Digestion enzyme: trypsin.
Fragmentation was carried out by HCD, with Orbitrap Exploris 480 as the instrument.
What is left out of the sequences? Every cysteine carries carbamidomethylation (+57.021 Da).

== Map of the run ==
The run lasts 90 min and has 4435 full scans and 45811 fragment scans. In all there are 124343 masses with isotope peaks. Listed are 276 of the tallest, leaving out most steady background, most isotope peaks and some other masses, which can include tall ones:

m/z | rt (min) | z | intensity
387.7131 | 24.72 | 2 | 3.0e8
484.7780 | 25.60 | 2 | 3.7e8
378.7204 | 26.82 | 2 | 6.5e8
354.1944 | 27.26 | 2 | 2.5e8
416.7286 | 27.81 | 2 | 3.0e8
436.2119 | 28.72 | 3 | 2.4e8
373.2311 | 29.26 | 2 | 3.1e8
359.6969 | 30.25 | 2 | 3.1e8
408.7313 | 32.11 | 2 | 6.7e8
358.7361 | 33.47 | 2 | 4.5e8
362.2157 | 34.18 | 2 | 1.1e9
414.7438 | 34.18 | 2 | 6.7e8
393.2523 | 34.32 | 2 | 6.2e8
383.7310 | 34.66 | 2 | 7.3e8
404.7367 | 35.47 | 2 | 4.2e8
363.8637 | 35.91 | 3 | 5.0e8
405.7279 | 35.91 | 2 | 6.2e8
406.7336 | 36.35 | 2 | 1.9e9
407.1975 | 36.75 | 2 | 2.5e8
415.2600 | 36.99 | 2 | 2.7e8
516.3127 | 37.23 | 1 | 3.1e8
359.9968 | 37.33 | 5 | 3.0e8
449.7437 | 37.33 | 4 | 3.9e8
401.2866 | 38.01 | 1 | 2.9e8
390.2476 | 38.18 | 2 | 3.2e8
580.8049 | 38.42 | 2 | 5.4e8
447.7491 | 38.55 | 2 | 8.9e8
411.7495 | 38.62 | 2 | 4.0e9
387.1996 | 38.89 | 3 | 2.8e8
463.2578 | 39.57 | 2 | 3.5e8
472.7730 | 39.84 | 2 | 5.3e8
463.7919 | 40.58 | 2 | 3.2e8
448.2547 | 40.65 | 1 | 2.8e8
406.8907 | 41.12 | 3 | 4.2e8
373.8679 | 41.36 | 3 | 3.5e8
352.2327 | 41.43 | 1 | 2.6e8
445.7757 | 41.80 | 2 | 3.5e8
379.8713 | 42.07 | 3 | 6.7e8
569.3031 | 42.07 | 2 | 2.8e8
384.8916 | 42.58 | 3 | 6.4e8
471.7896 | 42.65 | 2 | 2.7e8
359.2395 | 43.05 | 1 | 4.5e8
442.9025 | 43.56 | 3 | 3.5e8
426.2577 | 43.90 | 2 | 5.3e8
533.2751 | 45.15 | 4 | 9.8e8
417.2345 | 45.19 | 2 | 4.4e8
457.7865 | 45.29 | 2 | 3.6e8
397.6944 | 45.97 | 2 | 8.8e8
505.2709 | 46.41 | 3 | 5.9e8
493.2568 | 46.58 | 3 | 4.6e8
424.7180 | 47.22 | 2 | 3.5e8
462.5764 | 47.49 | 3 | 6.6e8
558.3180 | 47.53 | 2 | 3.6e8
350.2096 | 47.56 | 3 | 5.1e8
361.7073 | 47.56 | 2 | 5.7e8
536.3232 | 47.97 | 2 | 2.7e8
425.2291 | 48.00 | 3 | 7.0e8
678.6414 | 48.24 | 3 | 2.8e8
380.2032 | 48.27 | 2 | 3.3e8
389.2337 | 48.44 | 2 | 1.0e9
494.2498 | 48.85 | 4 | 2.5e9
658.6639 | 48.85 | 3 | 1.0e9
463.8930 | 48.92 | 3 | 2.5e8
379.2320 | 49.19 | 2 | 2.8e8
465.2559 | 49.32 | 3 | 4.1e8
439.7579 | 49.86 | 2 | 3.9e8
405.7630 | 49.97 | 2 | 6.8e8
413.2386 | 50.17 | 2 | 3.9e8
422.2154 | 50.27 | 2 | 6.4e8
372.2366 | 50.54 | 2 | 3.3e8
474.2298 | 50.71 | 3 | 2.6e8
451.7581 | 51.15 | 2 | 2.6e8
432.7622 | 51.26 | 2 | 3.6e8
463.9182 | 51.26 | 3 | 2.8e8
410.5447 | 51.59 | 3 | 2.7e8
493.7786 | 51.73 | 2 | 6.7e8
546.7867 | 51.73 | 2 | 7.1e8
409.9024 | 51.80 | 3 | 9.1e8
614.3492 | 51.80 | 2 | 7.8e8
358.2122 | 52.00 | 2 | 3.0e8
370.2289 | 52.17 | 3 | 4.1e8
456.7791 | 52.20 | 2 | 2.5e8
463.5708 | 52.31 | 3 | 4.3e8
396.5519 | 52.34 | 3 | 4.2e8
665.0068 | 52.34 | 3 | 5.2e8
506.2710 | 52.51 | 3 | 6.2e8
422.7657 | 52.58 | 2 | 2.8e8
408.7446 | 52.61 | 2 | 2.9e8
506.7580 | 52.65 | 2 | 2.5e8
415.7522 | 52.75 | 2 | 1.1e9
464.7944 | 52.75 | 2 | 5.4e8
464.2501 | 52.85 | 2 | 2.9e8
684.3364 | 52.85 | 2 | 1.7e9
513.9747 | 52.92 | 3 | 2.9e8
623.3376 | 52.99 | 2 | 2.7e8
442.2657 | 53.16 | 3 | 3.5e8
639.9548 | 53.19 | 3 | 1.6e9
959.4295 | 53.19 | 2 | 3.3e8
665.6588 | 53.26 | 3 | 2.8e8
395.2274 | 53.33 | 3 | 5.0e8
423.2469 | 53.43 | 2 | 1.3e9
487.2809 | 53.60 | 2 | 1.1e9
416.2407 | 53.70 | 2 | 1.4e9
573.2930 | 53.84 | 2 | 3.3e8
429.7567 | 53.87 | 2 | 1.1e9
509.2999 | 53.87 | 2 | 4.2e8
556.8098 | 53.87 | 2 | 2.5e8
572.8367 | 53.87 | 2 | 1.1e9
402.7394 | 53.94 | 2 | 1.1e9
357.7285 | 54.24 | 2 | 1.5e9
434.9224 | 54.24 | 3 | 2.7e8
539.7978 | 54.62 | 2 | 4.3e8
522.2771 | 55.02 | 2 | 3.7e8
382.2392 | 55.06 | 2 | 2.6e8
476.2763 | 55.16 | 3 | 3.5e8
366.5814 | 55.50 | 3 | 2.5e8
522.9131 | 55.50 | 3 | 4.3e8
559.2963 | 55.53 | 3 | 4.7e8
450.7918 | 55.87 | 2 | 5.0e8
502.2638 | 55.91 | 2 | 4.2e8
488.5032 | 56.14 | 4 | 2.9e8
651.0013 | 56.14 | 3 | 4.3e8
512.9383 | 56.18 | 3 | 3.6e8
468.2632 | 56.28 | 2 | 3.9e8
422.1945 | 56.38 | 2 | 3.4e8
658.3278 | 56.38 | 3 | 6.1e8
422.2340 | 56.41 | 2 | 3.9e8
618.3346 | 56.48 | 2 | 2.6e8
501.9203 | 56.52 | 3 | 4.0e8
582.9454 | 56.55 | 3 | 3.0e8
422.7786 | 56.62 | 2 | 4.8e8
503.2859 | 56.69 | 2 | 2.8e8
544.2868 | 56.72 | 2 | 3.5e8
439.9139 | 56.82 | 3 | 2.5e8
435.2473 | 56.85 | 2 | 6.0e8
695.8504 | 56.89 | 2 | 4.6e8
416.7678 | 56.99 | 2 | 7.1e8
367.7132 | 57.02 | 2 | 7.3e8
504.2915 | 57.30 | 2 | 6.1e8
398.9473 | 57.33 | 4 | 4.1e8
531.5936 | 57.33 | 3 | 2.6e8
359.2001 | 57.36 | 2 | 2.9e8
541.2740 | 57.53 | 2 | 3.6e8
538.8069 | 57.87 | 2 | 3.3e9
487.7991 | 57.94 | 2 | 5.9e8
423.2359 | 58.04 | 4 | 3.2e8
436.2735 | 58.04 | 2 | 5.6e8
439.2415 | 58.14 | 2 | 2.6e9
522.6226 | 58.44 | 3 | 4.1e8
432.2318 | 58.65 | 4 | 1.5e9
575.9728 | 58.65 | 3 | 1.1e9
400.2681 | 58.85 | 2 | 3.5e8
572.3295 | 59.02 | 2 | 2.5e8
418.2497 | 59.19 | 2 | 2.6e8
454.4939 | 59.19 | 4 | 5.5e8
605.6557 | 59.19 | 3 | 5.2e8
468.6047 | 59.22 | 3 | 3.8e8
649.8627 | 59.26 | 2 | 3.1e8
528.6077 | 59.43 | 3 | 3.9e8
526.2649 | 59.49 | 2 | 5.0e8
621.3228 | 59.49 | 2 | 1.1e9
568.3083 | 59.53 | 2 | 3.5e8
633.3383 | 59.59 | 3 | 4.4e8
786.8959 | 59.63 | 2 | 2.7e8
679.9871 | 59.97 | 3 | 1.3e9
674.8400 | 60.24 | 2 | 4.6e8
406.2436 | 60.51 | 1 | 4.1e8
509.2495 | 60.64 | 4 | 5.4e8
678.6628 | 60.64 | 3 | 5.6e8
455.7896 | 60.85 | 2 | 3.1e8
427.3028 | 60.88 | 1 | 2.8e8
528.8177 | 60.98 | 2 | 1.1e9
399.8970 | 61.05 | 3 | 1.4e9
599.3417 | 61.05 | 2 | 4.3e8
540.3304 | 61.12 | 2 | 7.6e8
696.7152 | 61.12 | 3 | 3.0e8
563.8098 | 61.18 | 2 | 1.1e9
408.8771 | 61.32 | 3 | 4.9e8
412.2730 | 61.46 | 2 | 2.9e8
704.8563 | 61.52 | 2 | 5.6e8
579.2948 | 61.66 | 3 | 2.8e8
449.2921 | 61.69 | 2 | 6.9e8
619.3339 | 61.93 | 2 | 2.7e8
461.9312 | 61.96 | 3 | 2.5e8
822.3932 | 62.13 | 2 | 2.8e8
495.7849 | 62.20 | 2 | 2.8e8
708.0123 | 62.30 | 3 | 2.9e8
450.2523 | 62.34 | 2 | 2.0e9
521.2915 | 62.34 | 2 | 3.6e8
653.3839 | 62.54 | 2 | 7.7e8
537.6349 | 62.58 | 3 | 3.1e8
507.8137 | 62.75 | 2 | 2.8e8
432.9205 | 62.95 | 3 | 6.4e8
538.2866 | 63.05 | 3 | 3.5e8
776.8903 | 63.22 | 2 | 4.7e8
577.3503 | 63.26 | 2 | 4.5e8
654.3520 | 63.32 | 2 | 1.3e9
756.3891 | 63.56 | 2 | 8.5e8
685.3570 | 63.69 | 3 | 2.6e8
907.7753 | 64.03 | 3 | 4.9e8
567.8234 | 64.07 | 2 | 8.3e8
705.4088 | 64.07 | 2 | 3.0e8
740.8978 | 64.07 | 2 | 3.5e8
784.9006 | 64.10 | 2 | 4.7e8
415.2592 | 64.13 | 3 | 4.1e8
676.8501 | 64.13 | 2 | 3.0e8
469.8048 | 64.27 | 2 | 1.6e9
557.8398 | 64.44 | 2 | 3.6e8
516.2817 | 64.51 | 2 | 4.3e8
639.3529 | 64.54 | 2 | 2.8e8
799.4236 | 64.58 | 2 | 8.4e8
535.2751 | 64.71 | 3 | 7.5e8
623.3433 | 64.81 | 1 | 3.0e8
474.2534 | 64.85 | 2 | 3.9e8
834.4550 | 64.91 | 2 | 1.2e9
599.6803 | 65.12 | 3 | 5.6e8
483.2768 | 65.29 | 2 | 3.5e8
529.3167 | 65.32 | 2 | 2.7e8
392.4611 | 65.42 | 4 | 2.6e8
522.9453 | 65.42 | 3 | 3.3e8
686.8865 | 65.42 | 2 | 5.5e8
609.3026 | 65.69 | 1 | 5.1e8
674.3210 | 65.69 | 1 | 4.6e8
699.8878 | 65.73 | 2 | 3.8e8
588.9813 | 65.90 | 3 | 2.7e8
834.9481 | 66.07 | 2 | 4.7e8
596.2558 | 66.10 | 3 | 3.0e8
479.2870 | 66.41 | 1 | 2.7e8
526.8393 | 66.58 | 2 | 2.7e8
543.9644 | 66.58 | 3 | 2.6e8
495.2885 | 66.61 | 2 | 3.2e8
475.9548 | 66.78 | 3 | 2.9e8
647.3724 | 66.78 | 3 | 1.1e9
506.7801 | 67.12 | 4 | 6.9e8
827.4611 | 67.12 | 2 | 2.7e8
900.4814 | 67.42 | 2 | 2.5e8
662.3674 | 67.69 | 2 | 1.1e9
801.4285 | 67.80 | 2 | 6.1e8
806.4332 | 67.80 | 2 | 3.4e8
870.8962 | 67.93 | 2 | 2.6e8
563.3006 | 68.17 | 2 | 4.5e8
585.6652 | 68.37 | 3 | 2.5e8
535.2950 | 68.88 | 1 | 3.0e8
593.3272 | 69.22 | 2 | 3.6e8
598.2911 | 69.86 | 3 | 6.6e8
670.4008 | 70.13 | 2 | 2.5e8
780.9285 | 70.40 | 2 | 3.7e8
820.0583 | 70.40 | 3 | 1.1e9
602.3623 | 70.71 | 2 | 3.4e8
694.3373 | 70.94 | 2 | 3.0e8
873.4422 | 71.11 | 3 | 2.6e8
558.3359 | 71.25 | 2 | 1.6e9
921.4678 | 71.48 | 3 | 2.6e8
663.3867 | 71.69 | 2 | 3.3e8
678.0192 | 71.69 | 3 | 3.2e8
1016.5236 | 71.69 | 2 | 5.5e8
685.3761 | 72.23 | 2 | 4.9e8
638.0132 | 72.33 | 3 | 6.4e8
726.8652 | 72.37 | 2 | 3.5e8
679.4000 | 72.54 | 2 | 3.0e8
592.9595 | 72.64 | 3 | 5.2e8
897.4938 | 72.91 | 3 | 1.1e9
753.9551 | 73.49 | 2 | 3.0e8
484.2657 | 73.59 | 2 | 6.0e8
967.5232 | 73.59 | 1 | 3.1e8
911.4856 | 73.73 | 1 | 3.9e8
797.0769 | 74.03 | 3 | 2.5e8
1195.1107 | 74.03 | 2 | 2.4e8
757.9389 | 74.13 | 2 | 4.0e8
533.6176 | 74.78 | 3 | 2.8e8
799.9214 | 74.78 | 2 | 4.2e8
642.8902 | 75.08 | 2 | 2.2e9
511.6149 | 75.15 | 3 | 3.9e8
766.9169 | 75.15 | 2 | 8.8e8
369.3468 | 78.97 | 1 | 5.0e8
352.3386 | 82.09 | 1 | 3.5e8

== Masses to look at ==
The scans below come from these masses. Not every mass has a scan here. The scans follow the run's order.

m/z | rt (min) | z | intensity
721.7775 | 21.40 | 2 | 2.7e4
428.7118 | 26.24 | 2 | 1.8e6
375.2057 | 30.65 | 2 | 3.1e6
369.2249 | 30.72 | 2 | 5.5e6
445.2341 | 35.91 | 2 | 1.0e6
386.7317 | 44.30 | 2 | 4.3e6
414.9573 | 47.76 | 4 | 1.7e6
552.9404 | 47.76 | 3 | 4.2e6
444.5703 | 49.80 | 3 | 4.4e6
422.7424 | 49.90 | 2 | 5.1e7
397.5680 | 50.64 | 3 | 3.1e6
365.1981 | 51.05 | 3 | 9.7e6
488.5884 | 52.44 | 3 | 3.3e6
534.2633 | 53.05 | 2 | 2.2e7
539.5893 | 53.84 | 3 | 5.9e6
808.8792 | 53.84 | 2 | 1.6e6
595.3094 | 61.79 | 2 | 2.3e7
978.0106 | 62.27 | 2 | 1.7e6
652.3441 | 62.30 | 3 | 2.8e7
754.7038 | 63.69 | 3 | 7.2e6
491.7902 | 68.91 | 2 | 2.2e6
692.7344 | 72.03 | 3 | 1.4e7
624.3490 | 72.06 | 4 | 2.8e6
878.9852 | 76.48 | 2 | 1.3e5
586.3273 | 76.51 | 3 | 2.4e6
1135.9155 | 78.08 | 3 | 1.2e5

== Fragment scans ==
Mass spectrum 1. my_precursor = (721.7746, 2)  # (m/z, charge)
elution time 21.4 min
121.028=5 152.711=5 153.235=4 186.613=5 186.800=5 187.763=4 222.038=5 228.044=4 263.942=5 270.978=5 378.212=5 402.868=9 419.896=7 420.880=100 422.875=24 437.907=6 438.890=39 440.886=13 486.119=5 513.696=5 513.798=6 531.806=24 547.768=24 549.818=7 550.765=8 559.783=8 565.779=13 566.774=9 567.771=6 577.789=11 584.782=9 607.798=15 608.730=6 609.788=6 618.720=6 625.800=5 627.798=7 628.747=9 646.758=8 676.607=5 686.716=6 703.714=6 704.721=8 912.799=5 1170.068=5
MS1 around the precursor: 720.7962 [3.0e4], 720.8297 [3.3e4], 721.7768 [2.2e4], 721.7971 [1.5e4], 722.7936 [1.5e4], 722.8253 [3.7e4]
Fragment ions: no assignments
Putative peptide: none found

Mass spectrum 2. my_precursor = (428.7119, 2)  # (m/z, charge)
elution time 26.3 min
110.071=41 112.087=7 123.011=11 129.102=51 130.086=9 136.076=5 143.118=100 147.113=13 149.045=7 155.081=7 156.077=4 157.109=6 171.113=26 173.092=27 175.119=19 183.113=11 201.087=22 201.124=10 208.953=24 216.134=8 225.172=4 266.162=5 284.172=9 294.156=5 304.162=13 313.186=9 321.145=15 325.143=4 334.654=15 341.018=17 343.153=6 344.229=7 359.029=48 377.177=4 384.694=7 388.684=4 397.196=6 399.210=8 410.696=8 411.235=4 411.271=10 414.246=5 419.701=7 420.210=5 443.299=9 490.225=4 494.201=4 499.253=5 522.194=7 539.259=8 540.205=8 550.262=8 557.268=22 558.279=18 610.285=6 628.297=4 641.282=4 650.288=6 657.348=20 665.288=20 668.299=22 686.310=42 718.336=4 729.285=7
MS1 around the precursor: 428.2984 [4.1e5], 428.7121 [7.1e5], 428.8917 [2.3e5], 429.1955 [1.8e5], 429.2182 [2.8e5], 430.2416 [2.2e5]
Fragment ions: y1 (147.11); y2 (284.17); y5 (557.27); y6 (686.31); b2 (171.11); y1-18 (129.10); y1-17 (130.09); y2-18 (266.16); y5-18 (539.26); y6-18 (668.30); y6-18(2+) (334.65); a2 (143.12); imm(H) (110.07)
Putative peptide: GLEEGSHK [fairly high]

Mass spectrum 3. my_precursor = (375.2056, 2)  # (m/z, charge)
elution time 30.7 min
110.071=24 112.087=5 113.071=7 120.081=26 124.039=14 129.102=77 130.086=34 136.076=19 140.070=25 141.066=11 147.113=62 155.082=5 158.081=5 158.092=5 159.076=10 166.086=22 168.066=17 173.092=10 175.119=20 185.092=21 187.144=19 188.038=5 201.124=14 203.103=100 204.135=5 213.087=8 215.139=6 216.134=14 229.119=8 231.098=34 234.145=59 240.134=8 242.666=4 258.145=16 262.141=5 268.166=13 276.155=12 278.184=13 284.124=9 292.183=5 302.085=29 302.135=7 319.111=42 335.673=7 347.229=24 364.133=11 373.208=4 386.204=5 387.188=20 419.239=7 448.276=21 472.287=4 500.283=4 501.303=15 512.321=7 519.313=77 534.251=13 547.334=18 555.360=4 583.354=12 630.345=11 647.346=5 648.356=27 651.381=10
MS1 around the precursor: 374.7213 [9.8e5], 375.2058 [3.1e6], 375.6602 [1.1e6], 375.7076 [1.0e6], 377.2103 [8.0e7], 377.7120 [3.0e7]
Fragment ions: y1 (147.11); y2 (234.15); y3 (347.23); y4 (448.28); y5 (519.31); y6 (648.36); b2 (231.10); b3 (302.14); y1-18 (129.10); y1-17 (130.09); y2-18 (216.13); y5-18 (501.30); y6-18 (630.35); b2-18 (213.09); b3-18 (284.12); a2 (203.10); internal AT-18 (155.08); internal AT (173.09); internal TL-28 (187.14); internal LS (201.12); internal TL (215.14); internal ATLS (373.21)
Putative peptide: TEATLSK [high]

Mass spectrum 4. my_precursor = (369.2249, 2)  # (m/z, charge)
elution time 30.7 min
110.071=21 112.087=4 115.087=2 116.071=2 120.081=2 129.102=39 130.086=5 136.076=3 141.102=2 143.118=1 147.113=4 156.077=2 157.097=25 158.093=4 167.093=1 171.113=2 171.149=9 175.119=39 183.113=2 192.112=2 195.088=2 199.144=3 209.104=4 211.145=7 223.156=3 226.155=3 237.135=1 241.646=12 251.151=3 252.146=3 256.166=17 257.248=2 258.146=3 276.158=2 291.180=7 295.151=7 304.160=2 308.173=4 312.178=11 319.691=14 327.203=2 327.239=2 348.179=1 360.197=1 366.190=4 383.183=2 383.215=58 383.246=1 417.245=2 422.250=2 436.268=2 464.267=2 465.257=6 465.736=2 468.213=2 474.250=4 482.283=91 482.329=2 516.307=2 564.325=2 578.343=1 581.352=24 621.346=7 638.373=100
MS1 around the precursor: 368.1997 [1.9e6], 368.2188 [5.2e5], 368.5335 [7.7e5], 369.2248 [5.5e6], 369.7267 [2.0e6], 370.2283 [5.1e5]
Fragment ions: y1 (175.12); y2 (312.18); y3 (383.22); y4 (482.28); y4(2+) (241.65); y5 (581.35); y5(2+) (291.18); y6 (638.37); y6(2+) (319.69); b2 (157.10); b3 (256.17); y1-17 (158.09); y2-17 (295.15); y3-17 (366.19); y4-17 (465.26); y5-17 (564.33); y6-17 (621.35); a2 (129.10); internal VA-28 (143.12); internal VA (171.11); internal VV-28 (171.15); internal VV (199.14); internal AH (209.10); internal VAH (308.17); internal GVVA (327.20); imm(H) (110.07); imm(R-17) (112.09)
Putative peptide: VGVVAHR [fairly high]

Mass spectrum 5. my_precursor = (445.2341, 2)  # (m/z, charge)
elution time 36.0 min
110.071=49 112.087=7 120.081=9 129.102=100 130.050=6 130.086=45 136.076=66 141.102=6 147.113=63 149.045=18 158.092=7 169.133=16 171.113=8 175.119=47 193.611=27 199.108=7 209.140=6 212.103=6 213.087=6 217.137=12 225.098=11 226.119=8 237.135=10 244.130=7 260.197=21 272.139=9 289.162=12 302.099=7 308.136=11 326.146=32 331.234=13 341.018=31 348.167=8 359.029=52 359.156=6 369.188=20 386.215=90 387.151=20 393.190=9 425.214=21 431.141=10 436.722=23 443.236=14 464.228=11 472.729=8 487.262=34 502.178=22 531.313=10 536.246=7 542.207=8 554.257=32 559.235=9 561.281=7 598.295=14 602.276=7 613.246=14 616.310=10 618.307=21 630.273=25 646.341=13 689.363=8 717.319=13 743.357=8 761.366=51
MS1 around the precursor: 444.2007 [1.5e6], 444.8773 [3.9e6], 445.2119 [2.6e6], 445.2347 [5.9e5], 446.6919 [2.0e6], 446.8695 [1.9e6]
Fragment ions: y1 (147.11); y2 (260.20); y3 (331.23); y5 (531.31); y6 (646.34); y7 (761.37); b2 (244.13); b3 (359.16); b5 (559.24); b6 (630.27); b7 (743.36); y1-18 (129.10); y1-17 (130.09); b2-18 (226.12); b5-17 (542.21); b6-17 (613.25); a6 (602.28); parent-17(2+) (436.72); internal DDA (302.10); internal DAEA (387.15); internal DDAE (431.14)
Putative peptide: KDDAEAIK [high]

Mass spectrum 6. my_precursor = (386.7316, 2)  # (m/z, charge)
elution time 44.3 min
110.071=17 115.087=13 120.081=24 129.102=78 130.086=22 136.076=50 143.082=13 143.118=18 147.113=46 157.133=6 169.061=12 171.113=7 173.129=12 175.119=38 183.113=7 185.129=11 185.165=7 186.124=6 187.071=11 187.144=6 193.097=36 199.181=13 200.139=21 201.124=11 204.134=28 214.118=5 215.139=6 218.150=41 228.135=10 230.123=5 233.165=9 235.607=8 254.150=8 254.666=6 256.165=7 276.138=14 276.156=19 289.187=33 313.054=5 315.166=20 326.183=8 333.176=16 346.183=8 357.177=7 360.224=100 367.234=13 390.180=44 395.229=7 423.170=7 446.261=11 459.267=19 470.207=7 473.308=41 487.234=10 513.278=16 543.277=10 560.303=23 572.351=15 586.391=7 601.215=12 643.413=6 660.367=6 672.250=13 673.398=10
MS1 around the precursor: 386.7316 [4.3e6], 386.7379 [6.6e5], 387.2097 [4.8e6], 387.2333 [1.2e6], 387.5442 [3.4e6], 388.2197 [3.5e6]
Fragment ions: y1 (147.11); y2 (218.15); y3 (289.19); y4 (360.22); y5 (473.31); y6 (586.39); y7 (643.41); b2 (187.07); y1-18 (129.10); y1-17 (130.09); y2-18 (200.14); y2-17 (201.12); b2-18 (169.06); b4-18 (395.23); internal AAA (214.12); internal IAA (256.17)
Putative peptide: EGLIAAAK [high]

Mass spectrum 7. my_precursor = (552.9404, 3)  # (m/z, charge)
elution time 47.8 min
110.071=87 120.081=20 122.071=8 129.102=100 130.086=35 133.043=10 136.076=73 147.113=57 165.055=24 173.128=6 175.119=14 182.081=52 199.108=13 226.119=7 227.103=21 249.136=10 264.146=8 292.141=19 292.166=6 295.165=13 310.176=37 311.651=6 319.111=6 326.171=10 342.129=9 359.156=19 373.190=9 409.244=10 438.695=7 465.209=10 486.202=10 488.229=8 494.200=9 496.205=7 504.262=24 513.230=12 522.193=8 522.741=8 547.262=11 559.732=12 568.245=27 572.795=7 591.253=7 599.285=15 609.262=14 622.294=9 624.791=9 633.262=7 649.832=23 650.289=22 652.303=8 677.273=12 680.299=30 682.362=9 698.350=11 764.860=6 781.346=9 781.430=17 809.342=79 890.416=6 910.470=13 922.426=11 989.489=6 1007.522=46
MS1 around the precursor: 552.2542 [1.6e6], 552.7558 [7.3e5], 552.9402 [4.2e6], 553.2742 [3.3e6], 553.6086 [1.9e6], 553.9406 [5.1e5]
Fragment ions: y1 (147.11); y2 (310.18); y3 (409.24); y5 (682.36); y6 (781.43); y7 (910.47); y8 (1007.52); y8(2+) (504.26); y9(2+) (572.80); y11(2+) (649.83); y13(2+) (764.86); b3 (359.16); b5 (513.23); b6 (650.29); b8(2+) (438.70); b9(2+) (488.23); b10(2+) (568.25); b11(2+) (624.79); y1-18 (129.10); y1-17 (130.09); y2-18 (292.17); b2-18 (226.12); b2-17 (227.10); b3-17 (342.13); b5-17 (496.21); b6-17 (633.26); b10-17(2+) (559.73); a6 (622.29); parent-17(3+) (547.26); internal PGH (292.14); internal PEV (326.17); internal VCI (373.19); internal PEVC (486.20); internal PEVCI (599.29); internal PEVCIV (698.35); imm(H) (110.07); imm(C(cam)) (133.04); imm(Y) (136.08)
Putative peptide: KDDPGHPEVCIVYK [high]

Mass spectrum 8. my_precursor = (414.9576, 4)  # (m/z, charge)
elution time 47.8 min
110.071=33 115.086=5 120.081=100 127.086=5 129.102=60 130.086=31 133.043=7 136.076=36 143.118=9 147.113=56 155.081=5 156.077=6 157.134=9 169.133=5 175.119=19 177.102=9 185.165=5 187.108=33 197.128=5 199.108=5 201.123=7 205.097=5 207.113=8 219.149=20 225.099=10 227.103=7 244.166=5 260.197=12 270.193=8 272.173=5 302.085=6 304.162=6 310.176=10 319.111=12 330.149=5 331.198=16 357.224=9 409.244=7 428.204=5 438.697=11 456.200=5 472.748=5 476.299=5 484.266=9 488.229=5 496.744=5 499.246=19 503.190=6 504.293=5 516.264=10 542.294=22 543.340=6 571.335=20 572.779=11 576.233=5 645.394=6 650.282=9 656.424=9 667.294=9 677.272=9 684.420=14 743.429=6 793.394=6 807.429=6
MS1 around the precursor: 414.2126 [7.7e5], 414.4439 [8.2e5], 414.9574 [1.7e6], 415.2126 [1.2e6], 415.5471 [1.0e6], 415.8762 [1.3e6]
Same neutral mass as scan 7, at another charge and at about the same time. Shared peaks include that scan's b6, b8(2+), b9(2+), y1, y2 and y3.
Fragment ions: y1 (147.11); y2 (310.18); y3 (409.24); b6 (650.28); b8(2+) (438.70); b9(2+) (488.23); y1-18 (129.10); y1-17 (130.09); b2-17 (227.10); imm(H) (110.07); imm(C(cam)) (133.04); imm(Y) (136.08)
Putative peptide: KDDPGHPEVCIVYK [high]

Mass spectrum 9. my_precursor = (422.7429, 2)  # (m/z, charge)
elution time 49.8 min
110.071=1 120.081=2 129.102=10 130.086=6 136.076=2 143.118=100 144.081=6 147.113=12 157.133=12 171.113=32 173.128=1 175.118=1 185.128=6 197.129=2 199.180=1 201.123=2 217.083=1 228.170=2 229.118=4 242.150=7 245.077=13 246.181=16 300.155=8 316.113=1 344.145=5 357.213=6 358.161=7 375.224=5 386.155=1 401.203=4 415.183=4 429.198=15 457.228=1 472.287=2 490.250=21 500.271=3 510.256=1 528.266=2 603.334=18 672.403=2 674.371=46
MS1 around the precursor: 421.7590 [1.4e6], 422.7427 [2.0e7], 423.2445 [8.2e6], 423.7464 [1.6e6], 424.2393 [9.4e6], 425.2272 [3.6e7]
Fragment ions: y1 (147.11); y2 (246.18); y3 (375.22); y4 (490.25); y5 (603.33); y6 (674.37); b2 (171.11); b3 (242.15); y1-18 (129.10); y1-17 (130.09); y2-18 (228.17); y3-18 (357.21); a2 (143.12); internal LA-28 (157.13); internal LA (185.13); internal ID-28 (201.12); internal DE-28 (217.08); internal ID (229.12); internal DE (245.08); internal AID (300.16); internal DEV (344.15); internal IDE (358.16); internal AIDE (429.20); internal IDEV (457.23)
Putative peptide: GLAIDEVK [fairly high]

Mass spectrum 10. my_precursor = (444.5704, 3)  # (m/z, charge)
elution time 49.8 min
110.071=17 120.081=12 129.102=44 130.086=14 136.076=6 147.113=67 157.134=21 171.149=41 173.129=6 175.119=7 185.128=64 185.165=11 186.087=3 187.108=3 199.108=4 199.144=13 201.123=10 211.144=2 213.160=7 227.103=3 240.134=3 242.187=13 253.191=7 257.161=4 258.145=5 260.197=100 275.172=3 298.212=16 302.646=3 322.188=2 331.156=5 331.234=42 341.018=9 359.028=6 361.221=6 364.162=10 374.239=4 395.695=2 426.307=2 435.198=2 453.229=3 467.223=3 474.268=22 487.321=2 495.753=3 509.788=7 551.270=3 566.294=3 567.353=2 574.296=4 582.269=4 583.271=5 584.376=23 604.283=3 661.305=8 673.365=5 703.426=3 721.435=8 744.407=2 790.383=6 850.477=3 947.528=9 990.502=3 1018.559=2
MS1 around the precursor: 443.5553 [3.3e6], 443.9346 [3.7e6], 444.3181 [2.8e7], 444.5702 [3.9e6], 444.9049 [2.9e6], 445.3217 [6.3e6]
Fragment ions: y1 (147.11); y5 (566.29); y7 (790.38); y7(2+) (395.70); y9 (990.50); y9(2+) (495.75); b2 (213.16); y1-18 (129.10); y1-17 (130.09); y10-18(2+) (551.27); a2 (185.17); imm(H) (110.07); imm(F) (120.08)
Putative peptide: VLESLSHFNGTK [fairly high]

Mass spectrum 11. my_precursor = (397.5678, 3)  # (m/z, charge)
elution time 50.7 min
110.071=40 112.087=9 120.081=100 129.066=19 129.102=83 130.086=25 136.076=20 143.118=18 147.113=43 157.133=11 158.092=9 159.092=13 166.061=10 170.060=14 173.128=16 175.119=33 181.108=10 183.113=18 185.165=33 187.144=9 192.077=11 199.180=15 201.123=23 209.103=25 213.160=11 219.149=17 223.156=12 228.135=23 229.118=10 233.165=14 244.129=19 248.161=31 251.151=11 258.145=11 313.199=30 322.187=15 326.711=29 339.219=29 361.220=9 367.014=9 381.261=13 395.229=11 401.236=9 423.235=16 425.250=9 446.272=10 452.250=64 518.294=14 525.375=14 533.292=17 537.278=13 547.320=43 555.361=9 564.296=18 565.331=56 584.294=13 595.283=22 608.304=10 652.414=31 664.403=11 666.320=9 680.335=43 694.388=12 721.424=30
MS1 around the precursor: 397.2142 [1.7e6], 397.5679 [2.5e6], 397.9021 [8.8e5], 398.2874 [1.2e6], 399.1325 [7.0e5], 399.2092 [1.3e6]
Fragment ions: y1 (175.12); y2 (322.19); y3 (423.24); y5 (595.28); y6 (666.32); b5 (525.38); y1-17 (158.09); imm(R-17) (112.09); imm(F) (120.08)
Putative peptide: KVILAAGDTFR [high]

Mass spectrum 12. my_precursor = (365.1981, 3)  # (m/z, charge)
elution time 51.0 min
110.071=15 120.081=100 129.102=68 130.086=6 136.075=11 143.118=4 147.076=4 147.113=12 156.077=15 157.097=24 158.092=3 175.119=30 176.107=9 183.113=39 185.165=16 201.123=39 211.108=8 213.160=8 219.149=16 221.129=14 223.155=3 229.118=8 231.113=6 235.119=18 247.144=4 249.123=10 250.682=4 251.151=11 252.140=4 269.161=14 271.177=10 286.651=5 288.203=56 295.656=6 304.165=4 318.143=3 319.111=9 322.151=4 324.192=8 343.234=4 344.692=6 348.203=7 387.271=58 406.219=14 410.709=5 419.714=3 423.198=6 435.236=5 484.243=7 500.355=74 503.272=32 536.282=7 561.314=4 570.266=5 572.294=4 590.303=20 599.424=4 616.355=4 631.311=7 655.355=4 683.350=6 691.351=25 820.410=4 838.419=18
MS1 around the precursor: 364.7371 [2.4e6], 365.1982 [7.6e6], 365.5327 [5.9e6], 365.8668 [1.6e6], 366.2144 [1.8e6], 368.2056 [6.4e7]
Fragment ions: y1 (156.08); y2 (269.16); y3 (406.22); y4 (503.27); y4(2+) (252.14); y5 (590.30); y5(2+) (295.66); y6 (691.35); y7 (838.42); y7(2+) (419.71); b2 (157.10); y2-18 (251.15); y5-18 (572.29); y5-18(2+) (286.65); y7-18 (820.41); y7-18(2+) (410.71); a2 (129.10); internal GVF (304.17); internal SPH (322.15); internal PHL (348.20); internal TSPH (423.20); internal SPHL (435.24); imm(H) (110.07); imm(F) (120.08)
Putative peptide: VGVFTSPHLH [high]

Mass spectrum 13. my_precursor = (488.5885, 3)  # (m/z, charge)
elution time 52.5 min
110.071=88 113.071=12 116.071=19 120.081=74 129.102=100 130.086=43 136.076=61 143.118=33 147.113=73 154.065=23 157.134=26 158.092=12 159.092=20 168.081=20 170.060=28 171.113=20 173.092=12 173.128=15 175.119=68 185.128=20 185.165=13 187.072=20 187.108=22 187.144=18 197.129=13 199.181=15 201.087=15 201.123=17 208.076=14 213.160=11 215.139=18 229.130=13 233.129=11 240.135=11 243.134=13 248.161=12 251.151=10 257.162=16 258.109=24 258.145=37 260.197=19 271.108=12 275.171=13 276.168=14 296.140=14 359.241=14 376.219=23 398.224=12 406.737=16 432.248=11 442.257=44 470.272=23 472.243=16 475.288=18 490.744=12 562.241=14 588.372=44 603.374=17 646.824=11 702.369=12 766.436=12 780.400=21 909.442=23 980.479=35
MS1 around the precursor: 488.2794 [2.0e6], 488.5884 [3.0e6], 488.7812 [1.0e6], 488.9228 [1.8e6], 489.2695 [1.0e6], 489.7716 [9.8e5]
Fragment ions: y1 (147.11); y2 (275.17); y6 (780.40); y7 (909.44); y8 (980.48); y8(2+) (490.74); b2 (171.11); y1-18 (129.10); y1-17 (130.09); y2-18 (257.16); y2-17 (258.15); a2 (143.12); internal GEA (258.11); imm(F) (120.08)
Putative peptide: LGEALAESFRDQK [high]

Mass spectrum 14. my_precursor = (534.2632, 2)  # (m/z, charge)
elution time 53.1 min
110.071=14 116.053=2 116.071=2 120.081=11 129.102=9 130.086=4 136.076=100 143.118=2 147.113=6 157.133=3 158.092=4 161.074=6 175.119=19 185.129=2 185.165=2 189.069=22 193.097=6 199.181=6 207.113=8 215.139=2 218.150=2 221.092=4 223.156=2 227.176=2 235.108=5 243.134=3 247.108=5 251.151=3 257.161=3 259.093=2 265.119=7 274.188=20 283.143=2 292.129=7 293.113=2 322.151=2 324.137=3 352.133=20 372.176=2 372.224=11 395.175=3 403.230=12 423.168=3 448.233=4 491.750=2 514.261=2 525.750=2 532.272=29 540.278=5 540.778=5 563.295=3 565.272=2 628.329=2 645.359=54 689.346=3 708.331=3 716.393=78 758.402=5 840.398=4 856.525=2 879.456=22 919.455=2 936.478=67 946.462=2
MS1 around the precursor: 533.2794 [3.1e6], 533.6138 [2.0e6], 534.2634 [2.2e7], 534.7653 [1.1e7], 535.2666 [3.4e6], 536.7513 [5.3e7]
Fragment ions: y1 (175.12); y2 (274.19); y3 (403.23); y4 (532.27); y5 (645.36); y6 (716.39); y7 (879.46); y8 (936.48); b2 (189.07); b3 (352.13); b4 (423.17); y1-17 (158.09); y2-17 (257.16); y4-18 (514.26); y5-17 (628.33); y8-17 (919.46); a2 (161.07); a3 (324.14); a4 (395.18); parent-17(2+) (525.75); internal AL-28 (157.13); internal AL (185.13); internal GY-28 (193.10); internal YA-28 (207.11); internal LE-28 (215.14); internal GY (221.09); internal YA (235.11); internal LE (243.13); internal EE (259.09); internal GYA (292.13); internal LEE (372.18); imm(Y) (136.08)
Putative peptide: MGYALEEVR [high]

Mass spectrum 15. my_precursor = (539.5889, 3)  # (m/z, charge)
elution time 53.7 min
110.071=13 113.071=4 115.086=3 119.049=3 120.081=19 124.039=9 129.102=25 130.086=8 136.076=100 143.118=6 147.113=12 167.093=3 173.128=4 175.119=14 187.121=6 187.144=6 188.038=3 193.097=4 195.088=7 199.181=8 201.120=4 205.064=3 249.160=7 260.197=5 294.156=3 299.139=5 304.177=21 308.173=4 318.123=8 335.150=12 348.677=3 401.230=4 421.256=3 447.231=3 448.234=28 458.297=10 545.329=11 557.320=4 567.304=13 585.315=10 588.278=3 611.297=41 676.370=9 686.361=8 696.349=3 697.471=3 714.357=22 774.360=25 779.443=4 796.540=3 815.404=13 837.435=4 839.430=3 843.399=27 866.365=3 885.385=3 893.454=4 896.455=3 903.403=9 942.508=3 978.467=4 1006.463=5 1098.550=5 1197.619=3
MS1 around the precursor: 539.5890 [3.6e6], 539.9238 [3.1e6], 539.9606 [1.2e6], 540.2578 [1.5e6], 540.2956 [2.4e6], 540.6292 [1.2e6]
Fragment ions: y1 (175.12); y2 (335.15); y3 (448.23); y4 (611.30); y5 (774.36); y6 (903.40); b2 (304.18); b3 (401.23); b3(2+) (201.12); b5 (585.32); b6 (714.36); b7 (843.40); b8 (1006.46); y2-17 (318.12); y6-18 (885.39); b5-18 (567.30); b6-18 (696.35); b6-18(2+) (348.68); a5 (557.32); a6 (686.36); a7 (815.40); a8 (978.47); imm(F) (120.08); imm(Y) (136.08)
Putative peptide: RFPPSEEYYLCR [high]

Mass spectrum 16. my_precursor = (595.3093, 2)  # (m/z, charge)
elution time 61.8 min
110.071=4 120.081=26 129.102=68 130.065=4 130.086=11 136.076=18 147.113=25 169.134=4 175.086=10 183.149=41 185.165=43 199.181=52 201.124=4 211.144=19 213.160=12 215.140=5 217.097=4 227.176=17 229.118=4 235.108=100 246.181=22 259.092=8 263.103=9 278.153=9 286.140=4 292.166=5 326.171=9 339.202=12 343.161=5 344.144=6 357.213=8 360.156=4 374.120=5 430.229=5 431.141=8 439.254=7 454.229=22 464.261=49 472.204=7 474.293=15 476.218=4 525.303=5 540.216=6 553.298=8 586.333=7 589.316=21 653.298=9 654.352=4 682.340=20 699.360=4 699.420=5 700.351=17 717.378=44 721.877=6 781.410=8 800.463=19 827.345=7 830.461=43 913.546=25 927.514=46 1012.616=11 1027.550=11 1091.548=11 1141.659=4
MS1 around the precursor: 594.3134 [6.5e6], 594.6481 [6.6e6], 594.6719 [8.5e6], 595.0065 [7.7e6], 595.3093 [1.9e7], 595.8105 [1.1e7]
Fragment ions: y1 (147.11); y2 (246.18); y4 (474.29); y5 (589.32); y6 (717.38); y7 (830.46); y8 (927.51); y8(2+) (464.26); b2 (263.10); b3 (360.16); y1-18 (129.10); y1-17 (130.09); y3-18 (357.21); y6-17 (700.35); a2 (235.11); internal PL-28 (183.15); internal VE-28 (201.12); internal PL (211.14); internal VE (229.12); internal PLQ (339.20); internal QDV (343.16); internal DVE (344.14); internal PLQD (454.23); internal QDVE (472.20); internal PLQDV (553.30); internal PLQDVE (682.34); imm(F) (120.08)
Putative peptide: DFPLQDVEVK [high]
Likely co-fragmented peptide: LIIGDEEVLTIRPADK, charge 3, m/z 594.67; its peaks: b2 (227.18); y4 (430.23); y5 (586.33); y7 (800.46); y8 (913.55); y9 (1012.62); y10 (1141.66)

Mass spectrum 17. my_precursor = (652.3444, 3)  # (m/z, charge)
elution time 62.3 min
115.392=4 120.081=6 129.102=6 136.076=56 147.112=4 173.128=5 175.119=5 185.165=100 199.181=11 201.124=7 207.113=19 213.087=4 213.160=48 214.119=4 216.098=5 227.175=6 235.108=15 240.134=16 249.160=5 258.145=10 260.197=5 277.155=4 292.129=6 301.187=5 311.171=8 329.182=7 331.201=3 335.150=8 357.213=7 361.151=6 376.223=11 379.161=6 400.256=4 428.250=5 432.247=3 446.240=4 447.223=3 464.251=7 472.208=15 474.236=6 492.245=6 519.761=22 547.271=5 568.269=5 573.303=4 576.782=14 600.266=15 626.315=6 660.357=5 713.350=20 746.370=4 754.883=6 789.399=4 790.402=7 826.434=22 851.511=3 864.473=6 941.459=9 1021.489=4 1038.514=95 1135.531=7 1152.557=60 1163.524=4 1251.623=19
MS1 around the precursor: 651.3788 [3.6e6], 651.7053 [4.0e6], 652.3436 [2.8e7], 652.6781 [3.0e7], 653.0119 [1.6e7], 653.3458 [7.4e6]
Fragment ions: y1 (175.12); y2 (335.15); y3 (472.21); y4 (600.27); y5 (713.35); y6 (826.43); y7 (941.46); y8 (1038.51); y8(2+) (519.76); y9 (1152.56); y9(2+) (576.78); y10 (1251.62); y10(2+) (626.32); y13(2+) (754.88); y14(2+) (790.40); b2 (213.16); b3 (376.22); y8-17 (1021.49); y9-17 (1135.53); y9-17(2+) (568.27); y13-17(2+) (746.37); b6-18 (573.30); a2 (185.17); internal SL-28 (173.13); internal IL-28 (199.18); internal SL (201.12); internal YA-28 (207.11); internal PD (213.09); internal VN (214.12); internal AGS (216.10); internal IL (227.18); internal YA (235.11); internal GSL-18 (240.13); internal IY-28 (249.16); internal GSL (258.15); internal IY (277.16); internal YAG (292.13); internal VNP (311.17); internal AGSL (329.18); internal GSLV (357.21); internal YAGS (379.16); imm(Y) (136.08)
Putative peptide: VIYAGSLVNPDILQHCR [high]

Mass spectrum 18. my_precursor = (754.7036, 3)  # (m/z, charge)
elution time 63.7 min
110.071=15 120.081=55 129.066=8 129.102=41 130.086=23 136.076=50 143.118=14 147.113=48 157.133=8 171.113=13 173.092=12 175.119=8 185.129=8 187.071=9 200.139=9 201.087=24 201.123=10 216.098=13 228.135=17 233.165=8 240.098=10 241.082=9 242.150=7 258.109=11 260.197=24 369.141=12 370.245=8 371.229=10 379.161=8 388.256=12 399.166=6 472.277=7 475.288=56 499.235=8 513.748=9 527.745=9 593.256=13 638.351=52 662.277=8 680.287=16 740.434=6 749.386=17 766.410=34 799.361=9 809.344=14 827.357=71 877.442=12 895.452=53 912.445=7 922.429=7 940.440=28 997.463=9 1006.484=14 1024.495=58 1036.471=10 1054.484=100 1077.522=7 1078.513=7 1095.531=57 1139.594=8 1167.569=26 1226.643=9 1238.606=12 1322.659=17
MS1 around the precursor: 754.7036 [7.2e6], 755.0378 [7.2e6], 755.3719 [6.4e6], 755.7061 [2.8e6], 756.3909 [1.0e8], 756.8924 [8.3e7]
Fragment ions: y1 (147.11); y2 (260.20); y3 (388.26); y4 (475.29); y5 (638.35); y6 (766.41); y7 (895.45); y8 (1024.50); y9 (1095.53); y12 (1322.66); b2 (200.14); b5 (593.26); b6 (680.29); b7 (827.36); b8 (940.44); b9 (997.46); b9(2+) (499.24); b10 (1054.48); b10(2+) (527.75); b11 (1167.57); b12 (1238.61); y1-18 (129.10); y1-17 (130.09); y3-18 (370.25); y3-17 (371.23); y6-17 (749.39); y7-18 (877.44); y8-18 (1006.48); y9-18 (1077.52); y9-17 (1078.51); b6-18 (662.28); b7-18 (809.34); b8-18 (922.43); b10-18 (1036.47); a7 (799.36); a8 (912.45); internal IG-28 (143.12); internal LA-28 (157.13); internal IG (171.11); internal AE-28 (173.09); internal LA (185.13); internal AD (187.07); internal AE (201.09); internal SQ (216.10); internal IGG (228.14); internal EQ-18 (240.10); internal QI (242.15); internal EQ (258.11); internal QYS (379.16); imm(F) (120.08); imm(Y) (136.08)
Putative peptide: KADYDSFIGGLAEEQYSQIK [high]

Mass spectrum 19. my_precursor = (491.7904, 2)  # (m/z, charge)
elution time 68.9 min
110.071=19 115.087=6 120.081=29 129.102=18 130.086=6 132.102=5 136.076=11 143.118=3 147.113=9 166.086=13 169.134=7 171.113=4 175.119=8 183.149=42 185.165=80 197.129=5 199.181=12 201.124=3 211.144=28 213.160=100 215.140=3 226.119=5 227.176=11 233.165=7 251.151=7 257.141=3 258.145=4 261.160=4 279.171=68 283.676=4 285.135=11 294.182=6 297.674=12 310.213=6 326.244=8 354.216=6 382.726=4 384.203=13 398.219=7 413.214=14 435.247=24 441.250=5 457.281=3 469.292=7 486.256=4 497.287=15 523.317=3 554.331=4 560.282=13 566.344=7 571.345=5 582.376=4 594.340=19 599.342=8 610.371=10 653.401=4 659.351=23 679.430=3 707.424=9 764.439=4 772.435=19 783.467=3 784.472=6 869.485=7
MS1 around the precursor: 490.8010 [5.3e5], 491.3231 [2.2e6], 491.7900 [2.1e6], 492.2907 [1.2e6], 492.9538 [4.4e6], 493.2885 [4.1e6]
Fragment ions: y4 (413.21); y5 (560.28); y6 (659.35); y7 (772.44); y8 (869.49); y8(2+) (435.25); b2 (211.14); b6 (707.42); b6(2+) (354.22); y3-18 (258.15); a2 (183.15); a6 (679.43); internal PLV (310.21); internal VFH (384.20); internal FHL (398.22); internal PLVF (457.28); internal LVFH (497.29); internal PLVFH (594.34); imm(H) (110.07); imm(F) (120.08)
Putative peptide: LPLVFHLGS [high]

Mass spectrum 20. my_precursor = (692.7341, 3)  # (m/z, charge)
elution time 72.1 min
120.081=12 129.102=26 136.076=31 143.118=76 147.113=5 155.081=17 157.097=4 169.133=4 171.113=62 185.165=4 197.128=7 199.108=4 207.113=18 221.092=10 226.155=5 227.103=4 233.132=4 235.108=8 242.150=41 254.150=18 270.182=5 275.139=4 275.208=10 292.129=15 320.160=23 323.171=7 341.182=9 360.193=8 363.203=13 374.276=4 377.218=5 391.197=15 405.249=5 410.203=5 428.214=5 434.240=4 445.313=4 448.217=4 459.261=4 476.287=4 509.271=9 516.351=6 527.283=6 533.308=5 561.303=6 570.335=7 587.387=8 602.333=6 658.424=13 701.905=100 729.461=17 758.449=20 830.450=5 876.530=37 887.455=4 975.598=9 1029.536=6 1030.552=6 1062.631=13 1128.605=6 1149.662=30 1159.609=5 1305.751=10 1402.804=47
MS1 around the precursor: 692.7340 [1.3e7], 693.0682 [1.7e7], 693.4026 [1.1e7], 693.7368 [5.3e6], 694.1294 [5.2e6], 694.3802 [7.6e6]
Fragment ions: y1 (147.11); y2 (275.21); y3 (374.28); y4 (445.31); y5 (516.35); y6 (587.39); y7 (658.42); y8 (729.46); y9 (876.53); y10 (975.60); y11 (1062.63); y12 (1149.66); y14 (1305.75); y15 (1402.80); y15(2+) (701.91); y16(2+) (758.45); b2 (171.11); b3 (242.15); b6 (561.30); y1-18 (129.10); a2 (143.12); a6 (533.31); internal PG (155.08); internal GV (157.10); internal AY-28 (207.11); internal YG (221.09); internal AY (235.11); internal PGV (254.15); internal GVI (270.18); internal AYG (292.13); internal YGV (320.16); internal PGVS (341.18); internal AYGV (391.20); internal PGVSS (428.21); internal PGVSSV (527.28); imm(F) (120.08); imm(Y) (136.08)
Putative peptide: GIAYGVIPGVSSVFAAAAAVKK [high]

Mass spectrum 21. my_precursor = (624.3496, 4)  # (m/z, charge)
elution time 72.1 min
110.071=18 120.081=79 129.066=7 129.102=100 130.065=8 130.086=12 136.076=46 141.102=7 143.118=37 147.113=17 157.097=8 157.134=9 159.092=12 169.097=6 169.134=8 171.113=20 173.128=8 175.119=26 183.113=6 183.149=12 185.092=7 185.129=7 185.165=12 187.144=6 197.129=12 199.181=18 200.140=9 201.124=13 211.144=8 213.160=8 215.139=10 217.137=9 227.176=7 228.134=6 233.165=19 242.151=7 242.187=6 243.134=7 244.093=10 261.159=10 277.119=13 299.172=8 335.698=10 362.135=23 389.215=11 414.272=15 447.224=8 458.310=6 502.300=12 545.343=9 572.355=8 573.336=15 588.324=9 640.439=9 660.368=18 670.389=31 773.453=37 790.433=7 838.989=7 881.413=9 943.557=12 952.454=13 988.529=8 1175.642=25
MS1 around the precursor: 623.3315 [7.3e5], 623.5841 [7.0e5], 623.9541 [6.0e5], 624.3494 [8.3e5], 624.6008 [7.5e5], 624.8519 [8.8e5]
Fragment ions: y1 (175.12); y10 (1175.64); y10(2+) (588.32); y14(2+) (838.99); b2 (171.11); b3 (299.17); b12(2+) (660.37); a2 (143.12); internal LGA (242.15); internal GAD (244.09); imm(F) (120.08); imm(Y) (136.08)
Putative peptide: AVQLGADYFILKPFDLETLGKR [low]

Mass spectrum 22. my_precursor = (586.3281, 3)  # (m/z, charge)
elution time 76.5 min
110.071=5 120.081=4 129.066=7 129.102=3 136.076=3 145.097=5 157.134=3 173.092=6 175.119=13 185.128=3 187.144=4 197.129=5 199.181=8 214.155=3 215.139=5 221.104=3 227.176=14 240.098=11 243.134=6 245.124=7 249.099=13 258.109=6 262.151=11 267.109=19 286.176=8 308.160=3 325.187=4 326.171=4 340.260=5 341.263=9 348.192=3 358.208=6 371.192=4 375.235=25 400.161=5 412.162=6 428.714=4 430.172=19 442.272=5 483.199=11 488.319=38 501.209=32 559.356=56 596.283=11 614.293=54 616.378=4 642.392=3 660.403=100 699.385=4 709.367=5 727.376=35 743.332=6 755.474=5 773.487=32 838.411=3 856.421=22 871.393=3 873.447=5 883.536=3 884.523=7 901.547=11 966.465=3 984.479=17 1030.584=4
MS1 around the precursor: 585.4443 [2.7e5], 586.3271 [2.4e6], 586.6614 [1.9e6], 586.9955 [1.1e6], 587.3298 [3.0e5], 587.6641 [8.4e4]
Fragment ions: y1 (175.12); y2 (262.15); y3 (375.24); y4 (488.32); y5 (559.36); y6 (660.40); y7 (773.49); y8 (901.55); y9 (1030.58); b2 (267.11); b3 (430.17); b4 (501.21); b5 (614.29); b6 (727.38); b7 (856.42); b7(2+) (428.71); b8 (984.48); y2-17 (245.12); y3-17 (358.21); y6-18 (642.39); y7-18 (755.47); y8-18 (883.54); y8-17 (884.52); y8-18(2+) (442.27); b2-18 (249.10); b3-18 (412.16); b4-18 (483.20); b5-18 (596.28); b6-18 (709.37); b7-18 (838.41); b8-18 (966.47); a6 (699.39); internal TA-28 (145.10); internal AI-28 (157.13); internal TA (173.09); internal AI (185.13); internal LT-28 (187.14); internal LT-18 (197.13); internal IL-28 (199.18); internal LT (215.14); internal IL (227.18); internal EQ-18 (240.10); internal LE (243.13); internal EQ (258.11); internal LTA (286.18); internal YAI (348.19); internal LEQ (371.19); imm(H) (110.07); imm(Y) (136.08)
Putative peptide: EHYAILEQLTALLSR [fairly high]

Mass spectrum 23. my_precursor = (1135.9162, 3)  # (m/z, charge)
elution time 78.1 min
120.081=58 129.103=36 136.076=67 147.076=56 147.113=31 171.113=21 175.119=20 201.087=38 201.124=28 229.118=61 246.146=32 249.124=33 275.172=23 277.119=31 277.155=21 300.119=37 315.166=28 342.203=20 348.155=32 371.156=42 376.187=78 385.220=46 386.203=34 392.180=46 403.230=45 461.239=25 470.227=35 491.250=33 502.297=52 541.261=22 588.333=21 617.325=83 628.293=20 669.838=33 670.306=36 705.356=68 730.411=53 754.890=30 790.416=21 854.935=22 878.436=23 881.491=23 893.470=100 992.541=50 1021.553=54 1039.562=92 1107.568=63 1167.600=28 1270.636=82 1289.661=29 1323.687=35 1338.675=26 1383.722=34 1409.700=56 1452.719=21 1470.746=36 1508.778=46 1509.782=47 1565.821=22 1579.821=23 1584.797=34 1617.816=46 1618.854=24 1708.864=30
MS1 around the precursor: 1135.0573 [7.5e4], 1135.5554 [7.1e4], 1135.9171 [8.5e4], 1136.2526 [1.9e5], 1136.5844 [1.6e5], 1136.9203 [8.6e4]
Fragment ions: no assignments
Putative peptide: not identified

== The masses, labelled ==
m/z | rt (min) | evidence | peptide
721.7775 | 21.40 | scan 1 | unknown
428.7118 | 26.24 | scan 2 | GLEEGSHK
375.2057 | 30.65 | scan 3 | TEATLSK
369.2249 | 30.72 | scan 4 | VGVVAHR
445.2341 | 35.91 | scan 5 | KDDAEAIK
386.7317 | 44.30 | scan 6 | EGLIAAAK
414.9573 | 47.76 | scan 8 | KDDPGHPEVCIVYK
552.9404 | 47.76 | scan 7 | KDDPGHPEVCIVYK
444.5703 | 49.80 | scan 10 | VLESLSHFNGTK
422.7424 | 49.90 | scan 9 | GLAIDEVK
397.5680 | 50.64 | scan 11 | KVILAAGDTFR
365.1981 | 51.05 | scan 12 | VGVFTSPHLH
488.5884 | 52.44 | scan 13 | LGEALAESFRDQK
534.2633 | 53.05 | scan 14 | MGYALEEVR
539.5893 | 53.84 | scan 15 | RFPPSEEYYLCR
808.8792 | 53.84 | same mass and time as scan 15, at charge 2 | RFPPSEEYYLCR
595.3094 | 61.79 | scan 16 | DFPLQDVEVK
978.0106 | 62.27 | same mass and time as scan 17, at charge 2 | VIYAGSLVNPDILQHCR
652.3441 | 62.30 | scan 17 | VIYAGSLVNPDILQHCR
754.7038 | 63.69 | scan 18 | KADYDSFIGGLAEEQYSQIK
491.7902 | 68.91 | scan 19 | LPLVFHLGS
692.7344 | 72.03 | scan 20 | GIAYGVIPGVSSVFAAAAAVKK
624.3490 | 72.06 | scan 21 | AVQLGADYFILKPFDLETLGKR (uncertain)
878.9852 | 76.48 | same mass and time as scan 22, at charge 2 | EHYAILEQLTALLSR
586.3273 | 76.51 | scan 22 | EHYAILEQLTALLSR
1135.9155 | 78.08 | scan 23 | unknown